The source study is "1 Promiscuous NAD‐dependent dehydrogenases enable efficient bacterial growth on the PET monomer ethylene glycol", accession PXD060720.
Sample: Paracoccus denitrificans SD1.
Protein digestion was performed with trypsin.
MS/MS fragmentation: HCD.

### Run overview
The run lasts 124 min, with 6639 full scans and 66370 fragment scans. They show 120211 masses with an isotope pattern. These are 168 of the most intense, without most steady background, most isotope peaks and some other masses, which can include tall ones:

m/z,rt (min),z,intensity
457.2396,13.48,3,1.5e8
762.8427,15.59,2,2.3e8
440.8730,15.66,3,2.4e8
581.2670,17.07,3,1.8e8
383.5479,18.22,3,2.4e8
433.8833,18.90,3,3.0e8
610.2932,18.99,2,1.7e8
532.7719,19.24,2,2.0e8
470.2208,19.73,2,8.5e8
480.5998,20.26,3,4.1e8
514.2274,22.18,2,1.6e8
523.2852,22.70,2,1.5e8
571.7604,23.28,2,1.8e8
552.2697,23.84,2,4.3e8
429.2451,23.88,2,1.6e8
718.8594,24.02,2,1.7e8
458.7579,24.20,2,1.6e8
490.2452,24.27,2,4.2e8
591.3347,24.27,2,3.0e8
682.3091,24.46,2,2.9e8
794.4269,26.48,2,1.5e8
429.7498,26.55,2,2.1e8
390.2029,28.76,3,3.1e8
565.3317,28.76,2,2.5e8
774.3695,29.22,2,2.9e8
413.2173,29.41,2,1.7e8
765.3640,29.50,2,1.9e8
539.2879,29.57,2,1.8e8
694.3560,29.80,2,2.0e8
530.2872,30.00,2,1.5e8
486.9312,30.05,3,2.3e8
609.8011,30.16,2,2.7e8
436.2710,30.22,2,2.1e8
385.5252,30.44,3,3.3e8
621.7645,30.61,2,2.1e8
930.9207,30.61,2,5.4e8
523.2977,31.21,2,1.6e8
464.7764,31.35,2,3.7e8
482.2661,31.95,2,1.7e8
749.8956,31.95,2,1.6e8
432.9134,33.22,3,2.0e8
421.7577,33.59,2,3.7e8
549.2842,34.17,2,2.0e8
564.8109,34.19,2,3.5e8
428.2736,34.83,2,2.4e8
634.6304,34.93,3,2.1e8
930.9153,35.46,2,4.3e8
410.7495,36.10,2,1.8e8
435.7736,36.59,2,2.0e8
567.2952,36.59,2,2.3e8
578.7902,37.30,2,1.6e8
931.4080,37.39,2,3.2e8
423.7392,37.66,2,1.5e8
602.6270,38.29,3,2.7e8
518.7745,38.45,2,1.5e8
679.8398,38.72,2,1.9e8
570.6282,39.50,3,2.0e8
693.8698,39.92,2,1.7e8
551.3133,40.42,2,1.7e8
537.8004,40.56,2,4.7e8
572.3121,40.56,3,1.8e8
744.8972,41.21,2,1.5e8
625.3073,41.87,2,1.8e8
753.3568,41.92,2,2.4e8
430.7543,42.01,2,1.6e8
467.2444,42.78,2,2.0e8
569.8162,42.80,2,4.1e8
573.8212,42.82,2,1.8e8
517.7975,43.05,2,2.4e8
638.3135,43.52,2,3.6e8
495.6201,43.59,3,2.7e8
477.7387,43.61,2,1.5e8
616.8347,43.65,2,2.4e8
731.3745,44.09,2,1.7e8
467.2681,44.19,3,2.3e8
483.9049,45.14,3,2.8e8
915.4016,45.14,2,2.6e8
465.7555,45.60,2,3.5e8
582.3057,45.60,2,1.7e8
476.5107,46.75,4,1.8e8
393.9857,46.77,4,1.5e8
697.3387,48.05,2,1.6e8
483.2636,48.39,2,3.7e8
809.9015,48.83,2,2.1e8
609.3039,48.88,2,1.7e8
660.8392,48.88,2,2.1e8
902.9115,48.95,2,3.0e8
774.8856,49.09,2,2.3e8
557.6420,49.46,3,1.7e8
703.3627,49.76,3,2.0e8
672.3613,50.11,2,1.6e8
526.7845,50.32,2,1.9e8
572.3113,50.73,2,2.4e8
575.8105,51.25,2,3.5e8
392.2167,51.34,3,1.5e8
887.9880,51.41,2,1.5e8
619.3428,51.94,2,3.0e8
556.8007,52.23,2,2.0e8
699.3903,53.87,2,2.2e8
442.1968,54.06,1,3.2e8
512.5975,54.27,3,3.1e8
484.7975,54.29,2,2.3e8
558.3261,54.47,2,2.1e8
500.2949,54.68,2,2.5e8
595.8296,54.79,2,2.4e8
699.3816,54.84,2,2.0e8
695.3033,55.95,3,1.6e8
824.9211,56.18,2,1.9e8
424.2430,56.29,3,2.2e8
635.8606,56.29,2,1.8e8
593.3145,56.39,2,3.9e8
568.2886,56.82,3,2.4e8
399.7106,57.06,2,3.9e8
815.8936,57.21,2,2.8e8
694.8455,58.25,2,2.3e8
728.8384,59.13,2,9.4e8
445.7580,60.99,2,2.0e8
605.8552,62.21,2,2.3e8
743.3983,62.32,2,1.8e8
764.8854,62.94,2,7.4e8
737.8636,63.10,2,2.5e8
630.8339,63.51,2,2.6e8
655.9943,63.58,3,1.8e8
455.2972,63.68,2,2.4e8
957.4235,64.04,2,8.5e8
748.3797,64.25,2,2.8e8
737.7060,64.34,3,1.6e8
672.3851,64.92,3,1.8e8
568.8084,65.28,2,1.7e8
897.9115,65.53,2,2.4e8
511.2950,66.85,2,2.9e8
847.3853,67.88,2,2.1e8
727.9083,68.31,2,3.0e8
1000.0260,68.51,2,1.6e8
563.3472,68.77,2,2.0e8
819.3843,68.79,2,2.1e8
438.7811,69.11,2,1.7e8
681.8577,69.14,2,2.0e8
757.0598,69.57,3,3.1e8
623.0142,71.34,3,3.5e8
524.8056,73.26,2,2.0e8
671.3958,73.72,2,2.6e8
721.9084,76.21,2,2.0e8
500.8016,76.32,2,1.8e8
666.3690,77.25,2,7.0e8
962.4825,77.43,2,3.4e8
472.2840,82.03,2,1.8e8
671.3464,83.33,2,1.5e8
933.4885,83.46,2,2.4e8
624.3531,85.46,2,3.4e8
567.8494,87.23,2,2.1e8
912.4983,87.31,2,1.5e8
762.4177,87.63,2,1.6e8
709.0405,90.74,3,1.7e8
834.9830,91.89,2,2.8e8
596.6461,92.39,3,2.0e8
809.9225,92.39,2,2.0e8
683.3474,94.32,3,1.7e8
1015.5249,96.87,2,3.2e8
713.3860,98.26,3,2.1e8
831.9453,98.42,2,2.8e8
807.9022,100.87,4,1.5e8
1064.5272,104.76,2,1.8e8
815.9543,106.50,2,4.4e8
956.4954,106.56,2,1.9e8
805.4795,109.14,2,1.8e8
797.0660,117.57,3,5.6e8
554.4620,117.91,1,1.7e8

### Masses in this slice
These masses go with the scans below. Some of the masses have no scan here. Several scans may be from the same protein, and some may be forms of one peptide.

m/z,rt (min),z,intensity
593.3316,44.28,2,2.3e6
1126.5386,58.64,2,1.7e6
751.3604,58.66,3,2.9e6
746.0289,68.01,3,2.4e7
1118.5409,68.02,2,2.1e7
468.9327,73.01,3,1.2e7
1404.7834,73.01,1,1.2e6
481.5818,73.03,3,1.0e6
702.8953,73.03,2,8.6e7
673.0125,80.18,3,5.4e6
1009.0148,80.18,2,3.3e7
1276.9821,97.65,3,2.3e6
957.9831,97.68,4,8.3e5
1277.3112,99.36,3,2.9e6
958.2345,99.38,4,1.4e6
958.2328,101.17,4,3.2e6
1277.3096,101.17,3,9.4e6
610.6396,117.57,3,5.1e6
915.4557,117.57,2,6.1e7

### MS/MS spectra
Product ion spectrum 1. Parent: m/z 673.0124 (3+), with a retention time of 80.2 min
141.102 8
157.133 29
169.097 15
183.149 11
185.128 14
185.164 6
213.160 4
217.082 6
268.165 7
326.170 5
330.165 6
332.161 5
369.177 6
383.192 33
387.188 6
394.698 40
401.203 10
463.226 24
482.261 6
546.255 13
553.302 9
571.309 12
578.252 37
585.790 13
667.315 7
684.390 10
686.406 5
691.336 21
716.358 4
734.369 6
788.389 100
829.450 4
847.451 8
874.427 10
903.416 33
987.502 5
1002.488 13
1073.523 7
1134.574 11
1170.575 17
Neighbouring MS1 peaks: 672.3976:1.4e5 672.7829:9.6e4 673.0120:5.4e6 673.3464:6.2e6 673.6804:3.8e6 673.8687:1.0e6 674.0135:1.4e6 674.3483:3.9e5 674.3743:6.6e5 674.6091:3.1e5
Candidate: AISELGIYPAVDPLDSNSR [secure, 99%]
Source protein: ATP synthase subunit beta (atpD, A1B8P0)
Ion assignments: 463.226 (y4), 578.252 (y5), 691.336 (y6), 788.389 (y7), 394.698 (y7^2), 903.416 (y8), 1002.488 (y9), 1073.523 (y10), 1170.575 (y11), 585.790 (y11^2), 185.128 (b2), 401.203 (b4), 571.309 (b6), 684.390 (b7), 847.451 (b8), 383.192 (b4-H2O), 553.302 (b6-H2O), 829.450 (b8-H2O), 157.133 (a2), 141.102 (internal PA-CO), 169.097 (internal PA), 217.082 (internal SE), 268.165 (internal PAV), 326.170 (internal DPL), 330.165 (internal ISE), 332.161 (internal YPA), 387.188 (internal SELG)

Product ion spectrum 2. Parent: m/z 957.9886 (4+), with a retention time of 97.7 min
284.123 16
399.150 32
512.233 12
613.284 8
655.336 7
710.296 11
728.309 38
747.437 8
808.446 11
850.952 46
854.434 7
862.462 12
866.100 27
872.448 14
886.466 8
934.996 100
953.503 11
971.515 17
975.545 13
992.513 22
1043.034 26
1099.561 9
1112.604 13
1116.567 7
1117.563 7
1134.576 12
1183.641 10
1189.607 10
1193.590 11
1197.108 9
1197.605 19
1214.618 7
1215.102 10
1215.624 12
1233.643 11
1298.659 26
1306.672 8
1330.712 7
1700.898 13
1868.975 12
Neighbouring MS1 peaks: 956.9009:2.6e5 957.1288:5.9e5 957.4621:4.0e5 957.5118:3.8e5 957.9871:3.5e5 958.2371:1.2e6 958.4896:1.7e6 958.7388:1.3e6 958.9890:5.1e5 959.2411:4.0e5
Candidate: NGSITSIQAVYVPADDLTDPAPATTFAHLDATTVLSR [probable, 90%]
Source protein: ATP synthase subunit beta (atpD, A1B8P0)
Ion assignments: 747.437 (y7), 862.462 (y8), 975.545 (y9), 1112.604 (y10), 1183.641 (y11), 1700.898 (y16), 850.952 (y16^2), 886.466 (y17^2), 1868.975 (y18), 934.996 (y18^2), 992.513 (y19^2), 1043.034 (y20^2), 1298.659 (y25^2), 866.100 (y25^3), 872.448 (b9), 971.515 (b10), 1134.576 (b11), 1233.643 (b12), 1330.712 (b13), 655.336 (b7-H2O), 854.434 (b9-H2O), 1116.567 (b11-H2O), 284.123 (internal PAD), 399.150 (internal PADD), 512.233 (internal PADDL), 613.284 (internal PADDLT), 1117.563 (b11-H2O+i)

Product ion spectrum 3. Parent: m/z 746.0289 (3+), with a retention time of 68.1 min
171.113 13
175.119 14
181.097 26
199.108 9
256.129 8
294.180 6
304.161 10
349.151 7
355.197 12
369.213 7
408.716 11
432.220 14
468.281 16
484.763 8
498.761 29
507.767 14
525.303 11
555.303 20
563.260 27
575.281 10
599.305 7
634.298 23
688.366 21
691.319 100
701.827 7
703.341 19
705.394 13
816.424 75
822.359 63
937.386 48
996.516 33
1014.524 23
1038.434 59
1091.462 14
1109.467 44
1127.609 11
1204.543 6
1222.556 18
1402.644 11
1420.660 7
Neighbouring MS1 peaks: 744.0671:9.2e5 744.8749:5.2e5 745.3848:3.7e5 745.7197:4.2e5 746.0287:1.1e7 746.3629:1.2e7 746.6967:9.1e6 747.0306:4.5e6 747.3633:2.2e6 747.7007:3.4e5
Candidate: IPSAVGYQPTLATDMGAMQER [secure, 98%]
Source protein: ATP synthase subunit beta (atpD, A1B8P0)
Ion assignments: 175.119 (y1), 304.161 (y2), 432.220 (y3), 563.260 (y4), 634.298 (y5), 691.319 (y6), 822.359 (y7), 937.386 (y8), 1038.434 (y9), 1109.467 (y10), 1222.556 (y11), 1420.660 (y13), 369.213 (b4), 468.281 (b5), 525.303 (b6), 688.366 (b7), 816.424 (b8), 1014.524 (b10), 1127.609 (b11), 1091.462 (y10-H2O), 1204.543 (y11-H2O), 1402.644 (y13-H2O), 701.827 (y13-H2O^2), 996.516 (b10-H2O), 171.113 (internal AV), 181.097 (internal PT-H2O), 199.108 (internal PT), 256.129 (internal PSA), 349.151 (internal GYQ), 355.197 (internal PSAV), 575.281 (internal PSAVGY), 599.305 (internal PTLATD)

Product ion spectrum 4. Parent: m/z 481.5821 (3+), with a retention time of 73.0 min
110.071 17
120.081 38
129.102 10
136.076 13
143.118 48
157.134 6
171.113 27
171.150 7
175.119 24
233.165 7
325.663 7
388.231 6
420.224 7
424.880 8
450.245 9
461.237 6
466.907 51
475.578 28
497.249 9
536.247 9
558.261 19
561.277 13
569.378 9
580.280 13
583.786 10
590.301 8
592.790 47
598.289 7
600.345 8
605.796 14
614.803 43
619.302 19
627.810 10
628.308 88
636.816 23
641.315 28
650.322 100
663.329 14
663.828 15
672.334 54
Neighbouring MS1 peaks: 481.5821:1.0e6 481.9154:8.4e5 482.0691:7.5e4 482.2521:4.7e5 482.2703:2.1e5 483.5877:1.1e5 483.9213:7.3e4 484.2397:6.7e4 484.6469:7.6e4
Candidate: unidentified

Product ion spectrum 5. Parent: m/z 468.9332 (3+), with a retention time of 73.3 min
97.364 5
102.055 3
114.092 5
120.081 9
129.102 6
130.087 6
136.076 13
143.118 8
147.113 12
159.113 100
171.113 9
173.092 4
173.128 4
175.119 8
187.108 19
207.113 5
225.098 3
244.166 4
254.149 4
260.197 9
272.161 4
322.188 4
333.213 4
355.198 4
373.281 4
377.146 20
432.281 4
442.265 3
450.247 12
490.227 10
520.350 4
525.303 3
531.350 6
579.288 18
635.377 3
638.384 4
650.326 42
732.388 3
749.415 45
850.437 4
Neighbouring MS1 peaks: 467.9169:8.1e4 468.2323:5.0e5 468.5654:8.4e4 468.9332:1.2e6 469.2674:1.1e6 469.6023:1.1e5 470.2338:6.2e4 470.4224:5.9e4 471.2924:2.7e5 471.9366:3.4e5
Candidate: VALTGLTVAEQFR [secure, 98%]
Source protein: ATP synthase subunit beta (atpD, A1B8P0)
Ion assignments: 175.119 (y1), 322.188 (y2), 450.247 (y3), 579.288 (y4), 650.326 (y5), 850.437 (y7), 171.113 (b2), 442.265 (b5), 638.384 (b7-H2O), 143.118 (a2), 254.149 (internal LTG-H2O), 272.161 (internal LTG), 102.055 (imm E), 120.081 (imm F)

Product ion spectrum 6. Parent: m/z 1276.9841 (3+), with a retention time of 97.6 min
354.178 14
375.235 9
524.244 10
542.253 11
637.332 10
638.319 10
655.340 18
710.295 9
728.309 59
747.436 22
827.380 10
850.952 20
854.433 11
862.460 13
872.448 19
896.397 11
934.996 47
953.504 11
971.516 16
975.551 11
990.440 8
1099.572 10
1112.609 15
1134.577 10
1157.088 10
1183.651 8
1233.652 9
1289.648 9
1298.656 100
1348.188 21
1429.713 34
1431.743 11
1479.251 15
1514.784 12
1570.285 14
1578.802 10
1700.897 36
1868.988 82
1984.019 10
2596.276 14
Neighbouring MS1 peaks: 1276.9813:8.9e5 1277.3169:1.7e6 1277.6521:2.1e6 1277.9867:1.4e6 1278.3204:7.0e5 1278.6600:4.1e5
Same neutral mass as scan 2, at another charge and at about the same time. The peaks in common include that scan's y9, y10, y11, y16, y16^2, y18, y18^2 and y25^2.
Candidate: NGSITSIQAVYVPADDLTDPAPATTFAHLDATTVLSR [secure, 99%]
Source protein: ATP synthase subunit beta (atpD, A1B8P0)
Ion assignments: 375.235 (y3), 747.436 (y7), 862.460 (y8), 975.551 (y9), 1112.609 (y10), 1183.651 (y11), 1431.743 (y13), 1700.897 (y16), 850.952 (y16^2), 1868.988 (y18), 934.996 (y18^2), 1984.019 (y19), 1099.572 (y21^2), 1157.088 (y22^2), 2596.276 (y25), 1298.656 (y25^2), 1348.188 (y26^2), 1429.713 (y27^2), 1479.251 (y28^2), 1514.784 (y29^2), 1578.802 (y30^2), 872.448 (b9), 971.516 (b10), 1134.577 (b11), 1233.652 (b12), 1289.648 (y25-H2O^2), 1570.285 (y30-NH3^2), 354.178 (b4-H2O), 542.253 (b6-H2O), 655.340 (b7-H2O), 854.433 (b9-H2O), 953.504 (b10-H2O)

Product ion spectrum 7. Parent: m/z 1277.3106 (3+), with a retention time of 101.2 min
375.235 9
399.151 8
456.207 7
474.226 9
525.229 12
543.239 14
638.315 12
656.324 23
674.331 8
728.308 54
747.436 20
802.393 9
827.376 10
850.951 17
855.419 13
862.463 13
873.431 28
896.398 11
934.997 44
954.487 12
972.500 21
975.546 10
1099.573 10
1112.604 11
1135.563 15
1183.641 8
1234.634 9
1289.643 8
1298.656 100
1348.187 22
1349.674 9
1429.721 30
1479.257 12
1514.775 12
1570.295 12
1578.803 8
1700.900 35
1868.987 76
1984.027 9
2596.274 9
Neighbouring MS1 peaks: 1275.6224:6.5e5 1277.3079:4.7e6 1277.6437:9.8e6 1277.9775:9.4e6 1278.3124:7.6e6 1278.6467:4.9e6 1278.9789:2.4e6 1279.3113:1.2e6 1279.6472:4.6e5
Compared with scan 6, this peptide measures about 0.98 Da heavier. Shared peaks include scan 6's y21^2, y25, y25^2, y26^2, y27^2, y28^2, y29^2 and y30^2. Shifted by that mass: that scan's b9 to 873.431, b10 to 972.500, b11 to 1135.563, b12 to 1234.634.
Candidate: N[+0.9840]GSITSIQAVYVPADDLTDPAPATTFAHLDATTVLSR [probable, 85%]
Source protein: ATP synthase subunit beta (atpD, A1B8P0)
Ion assignments: 375.235 (y3), 747.436 (y7), 862.463 (y8), 975.546 (y9), 1112.604 (y10), 1183.641 (y11), 1700.900 (y16), 850.951 (y16^2), 1868.987 (y18), 934.997 (y18^2), 1984.027 (y19), 1099.573 (y21^2), 2596.274 (y25), 1298.656 (y25^2), 1348.187 (y26^2), 1429.721 (y27^2), 1479.257 (y28^2), 1514.775 (y29^2), 1578.803 (y30^2), 674.331 (b7), 802.393 (b8), 873.431 (b9), 972.500 (b10), 1135.563 (b11), 1234.634 (b12), 1289.643 (y25-H2O^2), 1570.295 (y30-NH3^2), 456.207 (b5-H2O), 543.239 (b6-H2O), 656.324 (b7-H2O), 855.419 (b9-H2O), 954.487 (b10-H2O), 399.151 (internal PADD)

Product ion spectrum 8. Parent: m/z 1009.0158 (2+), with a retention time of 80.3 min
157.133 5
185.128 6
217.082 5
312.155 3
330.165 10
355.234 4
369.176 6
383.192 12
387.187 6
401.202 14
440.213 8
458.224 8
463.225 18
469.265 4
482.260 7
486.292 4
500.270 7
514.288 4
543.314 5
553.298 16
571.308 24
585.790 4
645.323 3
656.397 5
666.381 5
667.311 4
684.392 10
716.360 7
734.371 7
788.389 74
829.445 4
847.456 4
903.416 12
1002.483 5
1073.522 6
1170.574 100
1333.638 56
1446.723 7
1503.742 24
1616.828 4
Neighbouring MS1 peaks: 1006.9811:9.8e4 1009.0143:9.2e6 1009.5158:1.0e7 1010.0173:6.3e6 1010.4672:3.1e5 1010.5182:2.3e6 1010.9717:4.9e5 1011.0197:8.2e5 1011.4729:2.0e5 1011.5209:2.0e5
The same neutral mass as scan 1, at another charge and at about the same time. Recurring here: scan 1's b8, y4, y7, y8, y9, y10, y11 and y11^2.
Candidate: AISELGIYPAVDPLDSNSR [secure, 99%]
Source protein: ATP synthase subunit beta (atpD, A1B8P0)
Ion assignments: 463.225 (y4), 788.389 (y7), 903.416 (y8), 1002.483 (y9), 1073.522 (y10), 1170.574 (y11), 585.790 (y11^2), 1333.638 (y12), 1446.723 (y13), 1503.742 (y14), 1616.828 (y15), 185.128 (b2), 401.202 (b4), 514.288 (b5), 571.308 (b6), 684.392 (b7), 847.456 (b8), 383.192 (b4-H2O), 553.298 (b6-H2O), 666.381 (b7-H2O), 829.445 (b8-H2O), 157.133 (a2), 486.292 (a5), 543.314 (a6), 656.397 (a7), 217.082 (internal SE), 312.155 (internal VDP), 330.165 (internal ISE), 387.187 (internal SELG)

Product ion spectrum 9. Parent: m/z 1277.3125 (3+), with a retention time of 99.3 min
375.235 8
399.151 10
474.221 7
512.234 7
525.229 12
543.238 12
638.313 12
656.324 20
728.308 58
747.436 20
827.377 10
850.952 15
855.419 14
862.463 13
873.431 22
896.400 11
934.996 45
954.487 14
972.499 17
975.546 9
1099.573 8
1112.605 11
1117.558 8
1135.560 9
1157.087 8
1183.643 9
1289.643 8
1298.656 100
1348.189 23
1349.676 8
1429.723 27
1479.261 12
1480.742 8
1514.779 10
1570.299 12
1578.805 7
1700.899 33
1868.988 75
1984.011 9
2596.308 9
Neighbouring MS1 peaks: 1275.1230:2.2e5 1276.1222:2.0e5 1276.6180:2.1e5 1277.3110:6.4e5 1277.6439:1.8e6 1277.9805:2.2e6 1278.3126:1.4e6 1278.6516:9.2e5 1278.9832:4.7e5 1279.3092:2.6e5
Same precursor as scan 7, but 2 min earlier. The peaks in common include that scan's y21^2, y25, y25^2, y26^2, y27^2, y28^2, y29^2 and y30^2.
Candidate: N[+0.9840]GSITSIQAVYVPADDLTDPAPATTFAHLDATTVLSR [probable, 95%]
Source protein: ATP synthase subunit beta (atpD, A1B8P0)
Ion assignments: 375.235 (y3), 747.436 (y7), 862.463 (y8), 975.546 (y9), 1112.605 (y10), 1183.643 (y11), 1700.899 (y16), 850.952 (y16^2), 1868.988 (y18), 934.996 (y18^2), 1984.011 (y19), 1099.573 (y21^2), 1157.087 (y22^2), 2596.308 (y25), 1298.656 (y25^2), 1348.189 (y26^2), 1429.723 (y27^2), 1479.261 (y28^2), 1514.779 (y29^2), 1578.805 (y30^2), 474.221 (b5), 873.431 (b9), 972.499 (b10), 1135.560 (b11), 1289.643 (y25-H2O^2), 543.238 (b6-H2O), 656.324 (b7-H2O), 855.419 (b9-H2O), 954.487 (b10-H2O), 1117.558 (b11-H2O), 399.151 (internal PADD), 512.234 (internal PADDL)

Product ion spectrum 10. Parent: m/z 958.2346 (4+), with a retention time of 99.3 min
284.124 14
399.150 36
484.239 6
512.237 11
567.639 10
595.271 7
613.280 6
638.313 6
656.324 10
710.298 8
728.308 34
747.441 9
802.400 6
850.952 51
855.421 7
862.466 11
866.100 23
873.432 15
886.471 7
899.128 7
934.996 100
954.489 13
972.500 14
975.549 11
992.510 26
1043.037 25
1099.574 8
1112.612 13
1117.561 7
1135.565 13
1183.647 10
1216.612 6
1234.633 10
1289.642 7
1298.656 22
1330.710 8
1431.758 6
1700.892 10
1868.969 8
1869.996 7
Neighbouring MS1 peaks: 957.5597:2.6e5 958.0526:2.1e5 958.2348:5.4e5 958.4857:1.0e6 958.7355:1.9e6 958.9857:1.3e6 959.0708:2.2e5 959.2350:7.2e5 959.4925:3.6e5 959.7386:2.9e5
Same neutral mass as scan 7, in a different charge state, but 2 min earlier. Recurring here: that scan's y10, y11, y16, y16^2, y18, y18^2, y21^2 and y25^2.
Candidate: N[+0.9840]GSITSIQAVYVPADDLTDPAPATTFAHLDATTVLSR [probable, 95%]
Source protein: ATP synthase subunit beta (atpD, A1B8P0)
Ion assignments: 747.441 (y7), 862.466 (y8), 975.549 (y9), 1112.612 (y10), 1183.647 (y11), 1330.710 (y12), 1431.758 (y13), 1700.892 (y16), 850.952 (y16^2), 567.639 (y16^3), 886.471 (y17^2), 1868.969 (y18), 934.996 (y18^2), 992.510 (y19^2), 1043.037 (y20^2), 1099.574 (y21^2), 1298.656 (y25^2), 866.100 (y25^3), 899.128 (y26^3), 802.400 (b8), 873.432 (b9), 972.500 (b10), 1135.565 (b11), 1234.633 (b12), 1289.642 (y25-H2O^2), 656.324 (b7-H2O), 855.421 (b9-H2O), 954.489 (b10-H2O), 1117.561 (b11-H2O), 1216.612 (b12-H2O), 284.124 (internal PAD), 399.150 (internal PADD), 512.237 (internal PADDL), 613.280 (internal PADDLT)

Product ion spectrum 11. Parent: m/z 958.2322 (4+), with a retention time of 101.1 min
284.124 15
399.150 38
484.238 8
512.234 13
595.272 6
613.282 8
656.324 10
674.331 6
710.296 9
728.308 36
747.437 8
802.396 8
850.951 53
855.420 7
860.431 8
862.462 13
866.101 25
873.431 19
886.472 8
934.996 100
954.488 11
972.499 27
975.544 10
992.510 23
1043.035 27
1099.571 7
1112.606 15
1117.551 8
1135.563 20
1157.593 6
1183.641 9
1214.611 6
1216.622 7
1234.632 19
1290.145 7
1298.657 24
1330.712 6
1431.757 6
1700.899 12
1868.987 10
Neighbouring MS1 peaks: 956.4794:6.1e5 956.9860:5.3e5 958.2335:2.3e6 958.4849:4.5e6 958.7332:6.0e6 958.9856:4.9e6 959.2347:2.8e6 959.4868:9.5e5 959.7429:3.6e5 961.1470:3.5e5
Same precursor as scan 10, but 2 min later. The peaks in common include that scan's y17^2, y18, y18^2, y19^2, y20^2, y21^2, y25^2 and y25^3.
Candidate: N[+0.9840]GSITSIQAVYVPADDLTDPAPATTFAHLDATTVLSR [probable, 95%]
Source protein: ATP synthase subunit beta (atpD, A1B8P0)
Ion assignments: 747.437 (y7), 862.462 (y8), 975.544 (y9), 1112.606 (y10), 1183.641 (y11), 1330.712 (y12), 1431.757 (y13), 1700.899 (y16), 850.951 (y16^2), 886.472 (y17^2), 1868.987 (y18), 934.996 (y18^2), 992.510 (y19^2), 1043.035 (y20^2), 1099.571 (y21^2), 1214.611 (y23^2), 1298.657 (y25^2), 866.101 (y25^3), 674.331 (b7), 802.396 (b8), 873.431 (b9), 972.499 (b10), 1135.563 (b11), 1234.632 (b12), 1290.145 (y25-NH3^2), 656.324 (b7-H2O), 855.420 (b9-H2O), 954.488 (b10-H2O), 1117.551 (b11-H2O), 1216.622 (b12-H2O), 284.124 (internal PAD), 399.150 (internal PADD), 512.234 (internal PADDL), 613.282 (internal PADDLT)

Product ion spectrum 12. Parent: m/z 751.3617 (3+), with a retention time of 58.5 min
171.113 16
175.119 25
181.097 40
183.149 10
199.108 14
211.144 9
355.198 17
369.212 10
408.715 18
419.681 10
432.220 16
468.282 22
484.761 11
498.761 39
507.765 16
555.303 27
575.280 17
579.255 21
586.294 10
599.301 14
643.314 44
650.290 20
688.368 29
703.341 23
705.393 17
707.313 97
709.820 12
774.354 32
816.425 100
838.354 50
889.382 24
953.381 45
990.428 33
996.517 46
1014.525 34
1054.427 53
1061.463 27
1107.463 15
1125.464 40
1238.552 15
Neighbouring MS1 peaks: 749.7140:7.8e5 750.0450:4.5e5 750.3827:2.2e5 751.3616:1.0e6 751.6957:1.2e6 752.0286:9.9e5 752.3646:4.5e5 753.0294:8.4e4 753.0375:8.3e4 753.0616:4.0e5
Relative to scan 3, this peptide measures about 16.00 Da heavier. Shared peaks include that scan's b4, b5, b7, b8, b10, y1 and y3. Shifted by that mass: scan 3's y4 to 579.255, y5 to 650.290, y6 to 707.313, y7 to 838.354, y8 to 953.381.
Candidate: IPSAVGYQPTLATDMGAM[+15.9949]QER [secure, 98%]
Source protein: ATP synthase subunit beta (atpD, A1B8P0)
Ion assignments: 175.119 (y1), 432.220 (y3), 579.255 (y4), 650.290 (y5), 707.313 (y6), 838.354 (y7), 419.681 (y7^2), 953.381 (y8), 1054.427 (y9), 1125.464 (y10), 1238.552 (y11), 211.144 (b2), 369.212 (b4), 468.282 (b5), 688.368 (b7), 816.425 (b8), 1014.525 (b10), 586.294 (y5-CH4SO), 643.314 (y6-CH4SO), 774.354 (y7-CH4SO), 889.382 (y8-CH4SO), 990.428 (y9-CH4SO), 1061.463 (y10-CH4SO), 1107.463 (y10-H2O), 709.820 (y13-H2O^2), 996.517 (b10-H2O), 183.149 (a2), 171.113 (internal AV), 181.097 (internal PT-H2O), 199.108 (internal PT), 355.198 (internal PSAV), 575.280 (internal PSAVGY), 599.301 (internal PTLATD)

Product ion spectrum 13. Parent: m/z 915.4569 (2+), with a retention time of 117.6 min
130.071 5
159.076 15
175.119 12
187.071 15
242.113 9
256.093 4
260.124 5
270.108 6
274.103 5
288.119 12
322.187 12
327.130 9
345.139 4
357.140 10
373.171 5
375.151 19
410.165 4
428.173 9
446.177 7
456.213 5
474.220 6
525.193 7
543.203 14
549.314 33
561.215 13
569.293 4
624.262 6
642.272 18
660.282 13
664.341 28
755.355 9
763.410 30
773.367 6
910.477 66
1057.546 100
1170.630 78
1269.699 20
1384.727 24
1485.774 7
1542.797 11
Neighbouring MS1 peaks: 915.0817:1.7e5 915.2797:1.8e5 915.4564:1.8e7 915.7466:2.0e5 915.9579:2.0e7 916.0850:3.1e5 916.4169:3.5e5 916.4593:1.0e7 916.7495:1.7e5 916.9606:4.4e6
Candidate: DATGTDVLFFVDNIFR [secure, 99%]
Source protein: ATP synthase subunit beta (atpD, A1B8P0)
Ion assignments: 175.119 (y1), 322.187 (y2), 549.314 (y4), 664.341 (y5), 763.410 (y6), 910.477 (y7), 1057.546 (y8), 1170.630 (y9), 1269.699 (y10), 1384.727 (y11), 1485.774 (y12), 1542.797 (y13), 187.071 (b2), 288.119 (b3), 345.139 (b4), 561.215 (b6), 660.282 (b7), 773.367 (b8), 270.108 (b3-H2O), 327.130 (b4-H2O), 428.173 (b5-H2O), 543.203 (b6-H2O), 642.272 (b7-H2O), 755.355 (b8-H2O), 159.076 (a2), 260.124 (a3), 256.093 (internal GTD-H2O), 274.103 (internal GTD), 373.171 (internal GTDV), 375.151 (internal TGTD)

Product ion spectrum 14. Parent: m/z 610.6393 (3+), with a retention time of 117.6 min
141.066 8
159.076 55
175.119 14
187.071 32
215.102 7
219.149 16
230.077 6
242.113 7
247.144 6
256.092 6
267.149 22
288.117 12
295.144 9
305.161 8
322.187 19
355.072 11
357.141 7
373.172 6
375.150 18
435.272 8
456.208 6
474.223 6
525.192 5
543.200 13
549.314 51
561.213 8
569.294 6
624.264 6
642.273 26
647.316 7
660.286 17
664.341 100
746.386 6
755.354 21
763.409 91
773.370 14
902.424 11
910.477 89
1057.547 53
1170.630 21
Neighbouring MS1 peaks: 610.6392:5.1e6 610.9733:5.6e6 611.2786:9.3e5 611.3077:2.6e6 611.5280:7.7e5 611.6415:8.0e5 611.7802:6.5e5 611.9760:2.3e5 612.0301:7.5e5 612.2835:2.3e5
The same neutral mass as scan 13, at another charge and at about the same time. Shared peaks include that scan's y1, y2, y4, y5, y6, y7, y8 and y9.
Candidate: DATGTDVLFFVDNIFR [secure, 99%]
Source protein: ATP synthase subunit beta (atpD, A1B8P0)
Ion assignments: 175.119 (y1), 322.187 (y2), 435.272 (y3), 549.314 (y4), 664.341 (y5), 763.409 (y6), 910.477 (y7), 1057.547 (y8), 1170.630 (y9), 187.071 (b2), 288.117 (b3), 561.213 (b6), 660.286 (b7), 773.370 (b8), 305.161 (y2-NH3), 647.316 (y5-NH3), 746.386 (y6-NH3), 543.200 (b6-H2O), 642.273 (b7-H2O), 755.354 (b8-H2O), 902.424 (b9-H2O), 159.076 (a2), 215.102 (internal DV), 219.149 (internal FV-CO), 230.077 (internal DN), 247.144 (internal FV), 267.149 (internal FF-CO), 295.144 (internal FF), 373.172 (internal GTDV), 375.150 (internal TGTD)

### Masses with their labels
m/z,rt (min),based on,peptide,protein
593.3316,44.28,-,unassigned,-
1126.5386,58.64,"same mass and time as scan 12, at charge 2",IPSAVGYQPTLATDMGAM[+15.9949]QER,atpD
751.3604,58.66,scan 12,IPSAVGYQPTLATDMGAM[+15.9949]QER,atpD
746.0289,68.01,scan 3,IPSAVGYQPTLATDMGAMQER,atpD
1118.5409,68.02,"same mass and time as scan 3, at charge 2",IPSAVGYQPTLATDMGAMQER,atpD
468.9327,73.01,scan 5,VALTGLTVAEQFR,atpD
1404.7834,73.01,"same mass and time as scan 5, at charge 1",VALTGLTVAEQFR,atpD
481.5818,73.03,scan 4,unassigned,-
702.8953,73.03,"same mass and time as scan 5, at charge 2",VALTGLTVAEQFR,atpD
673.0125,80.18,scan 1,AISELGIYPAVDPLDSNSR,atpD
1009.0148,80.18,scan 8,AISELGIYPAVDPLDSNSR,atpD
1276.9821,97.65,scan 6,NGSITSIQAVYVPADDLTDPAPATTFAHLDATTVLSR,atpD
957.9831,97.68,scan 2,NGSITSIQAVYVPADDLTDPAPATTFAHLDATTVLSR,atpD
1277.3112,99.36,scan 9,N[+0.9840]GSITSIQAVYVPADDLTDPAPATTFAHLDATTVLSR,atpD
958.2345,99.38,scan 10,N[+0.9840]GSITSIQAVYVPADDLTDPAPATTFAHLDATTVLSR,atpD
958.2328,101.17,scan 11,N[+0.9840]GSITSIQAVYVPADDLTDPAPATTFAHLDATTVLSR,atpD
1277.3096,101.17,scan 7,N[+0.9840]GSITSIQAVYVPADDLTDPAPATTFAHLDATTVLSR,atpD
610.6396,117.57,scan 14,DATGTDVLFFVDNIFR,atpD
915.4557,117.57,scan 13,DATGTDVLFFVDNIFR,atpD

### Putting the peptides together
- Scans 1, 2, 3, 5, 6, 7, 8, 9, 10, 11, 12, 13 and 14: 5 peptides of ATP synthase subunit beta (atpD, A1B8P0). These scans cover residues 228-256, 271-291 and 297-352 of its 474 residues.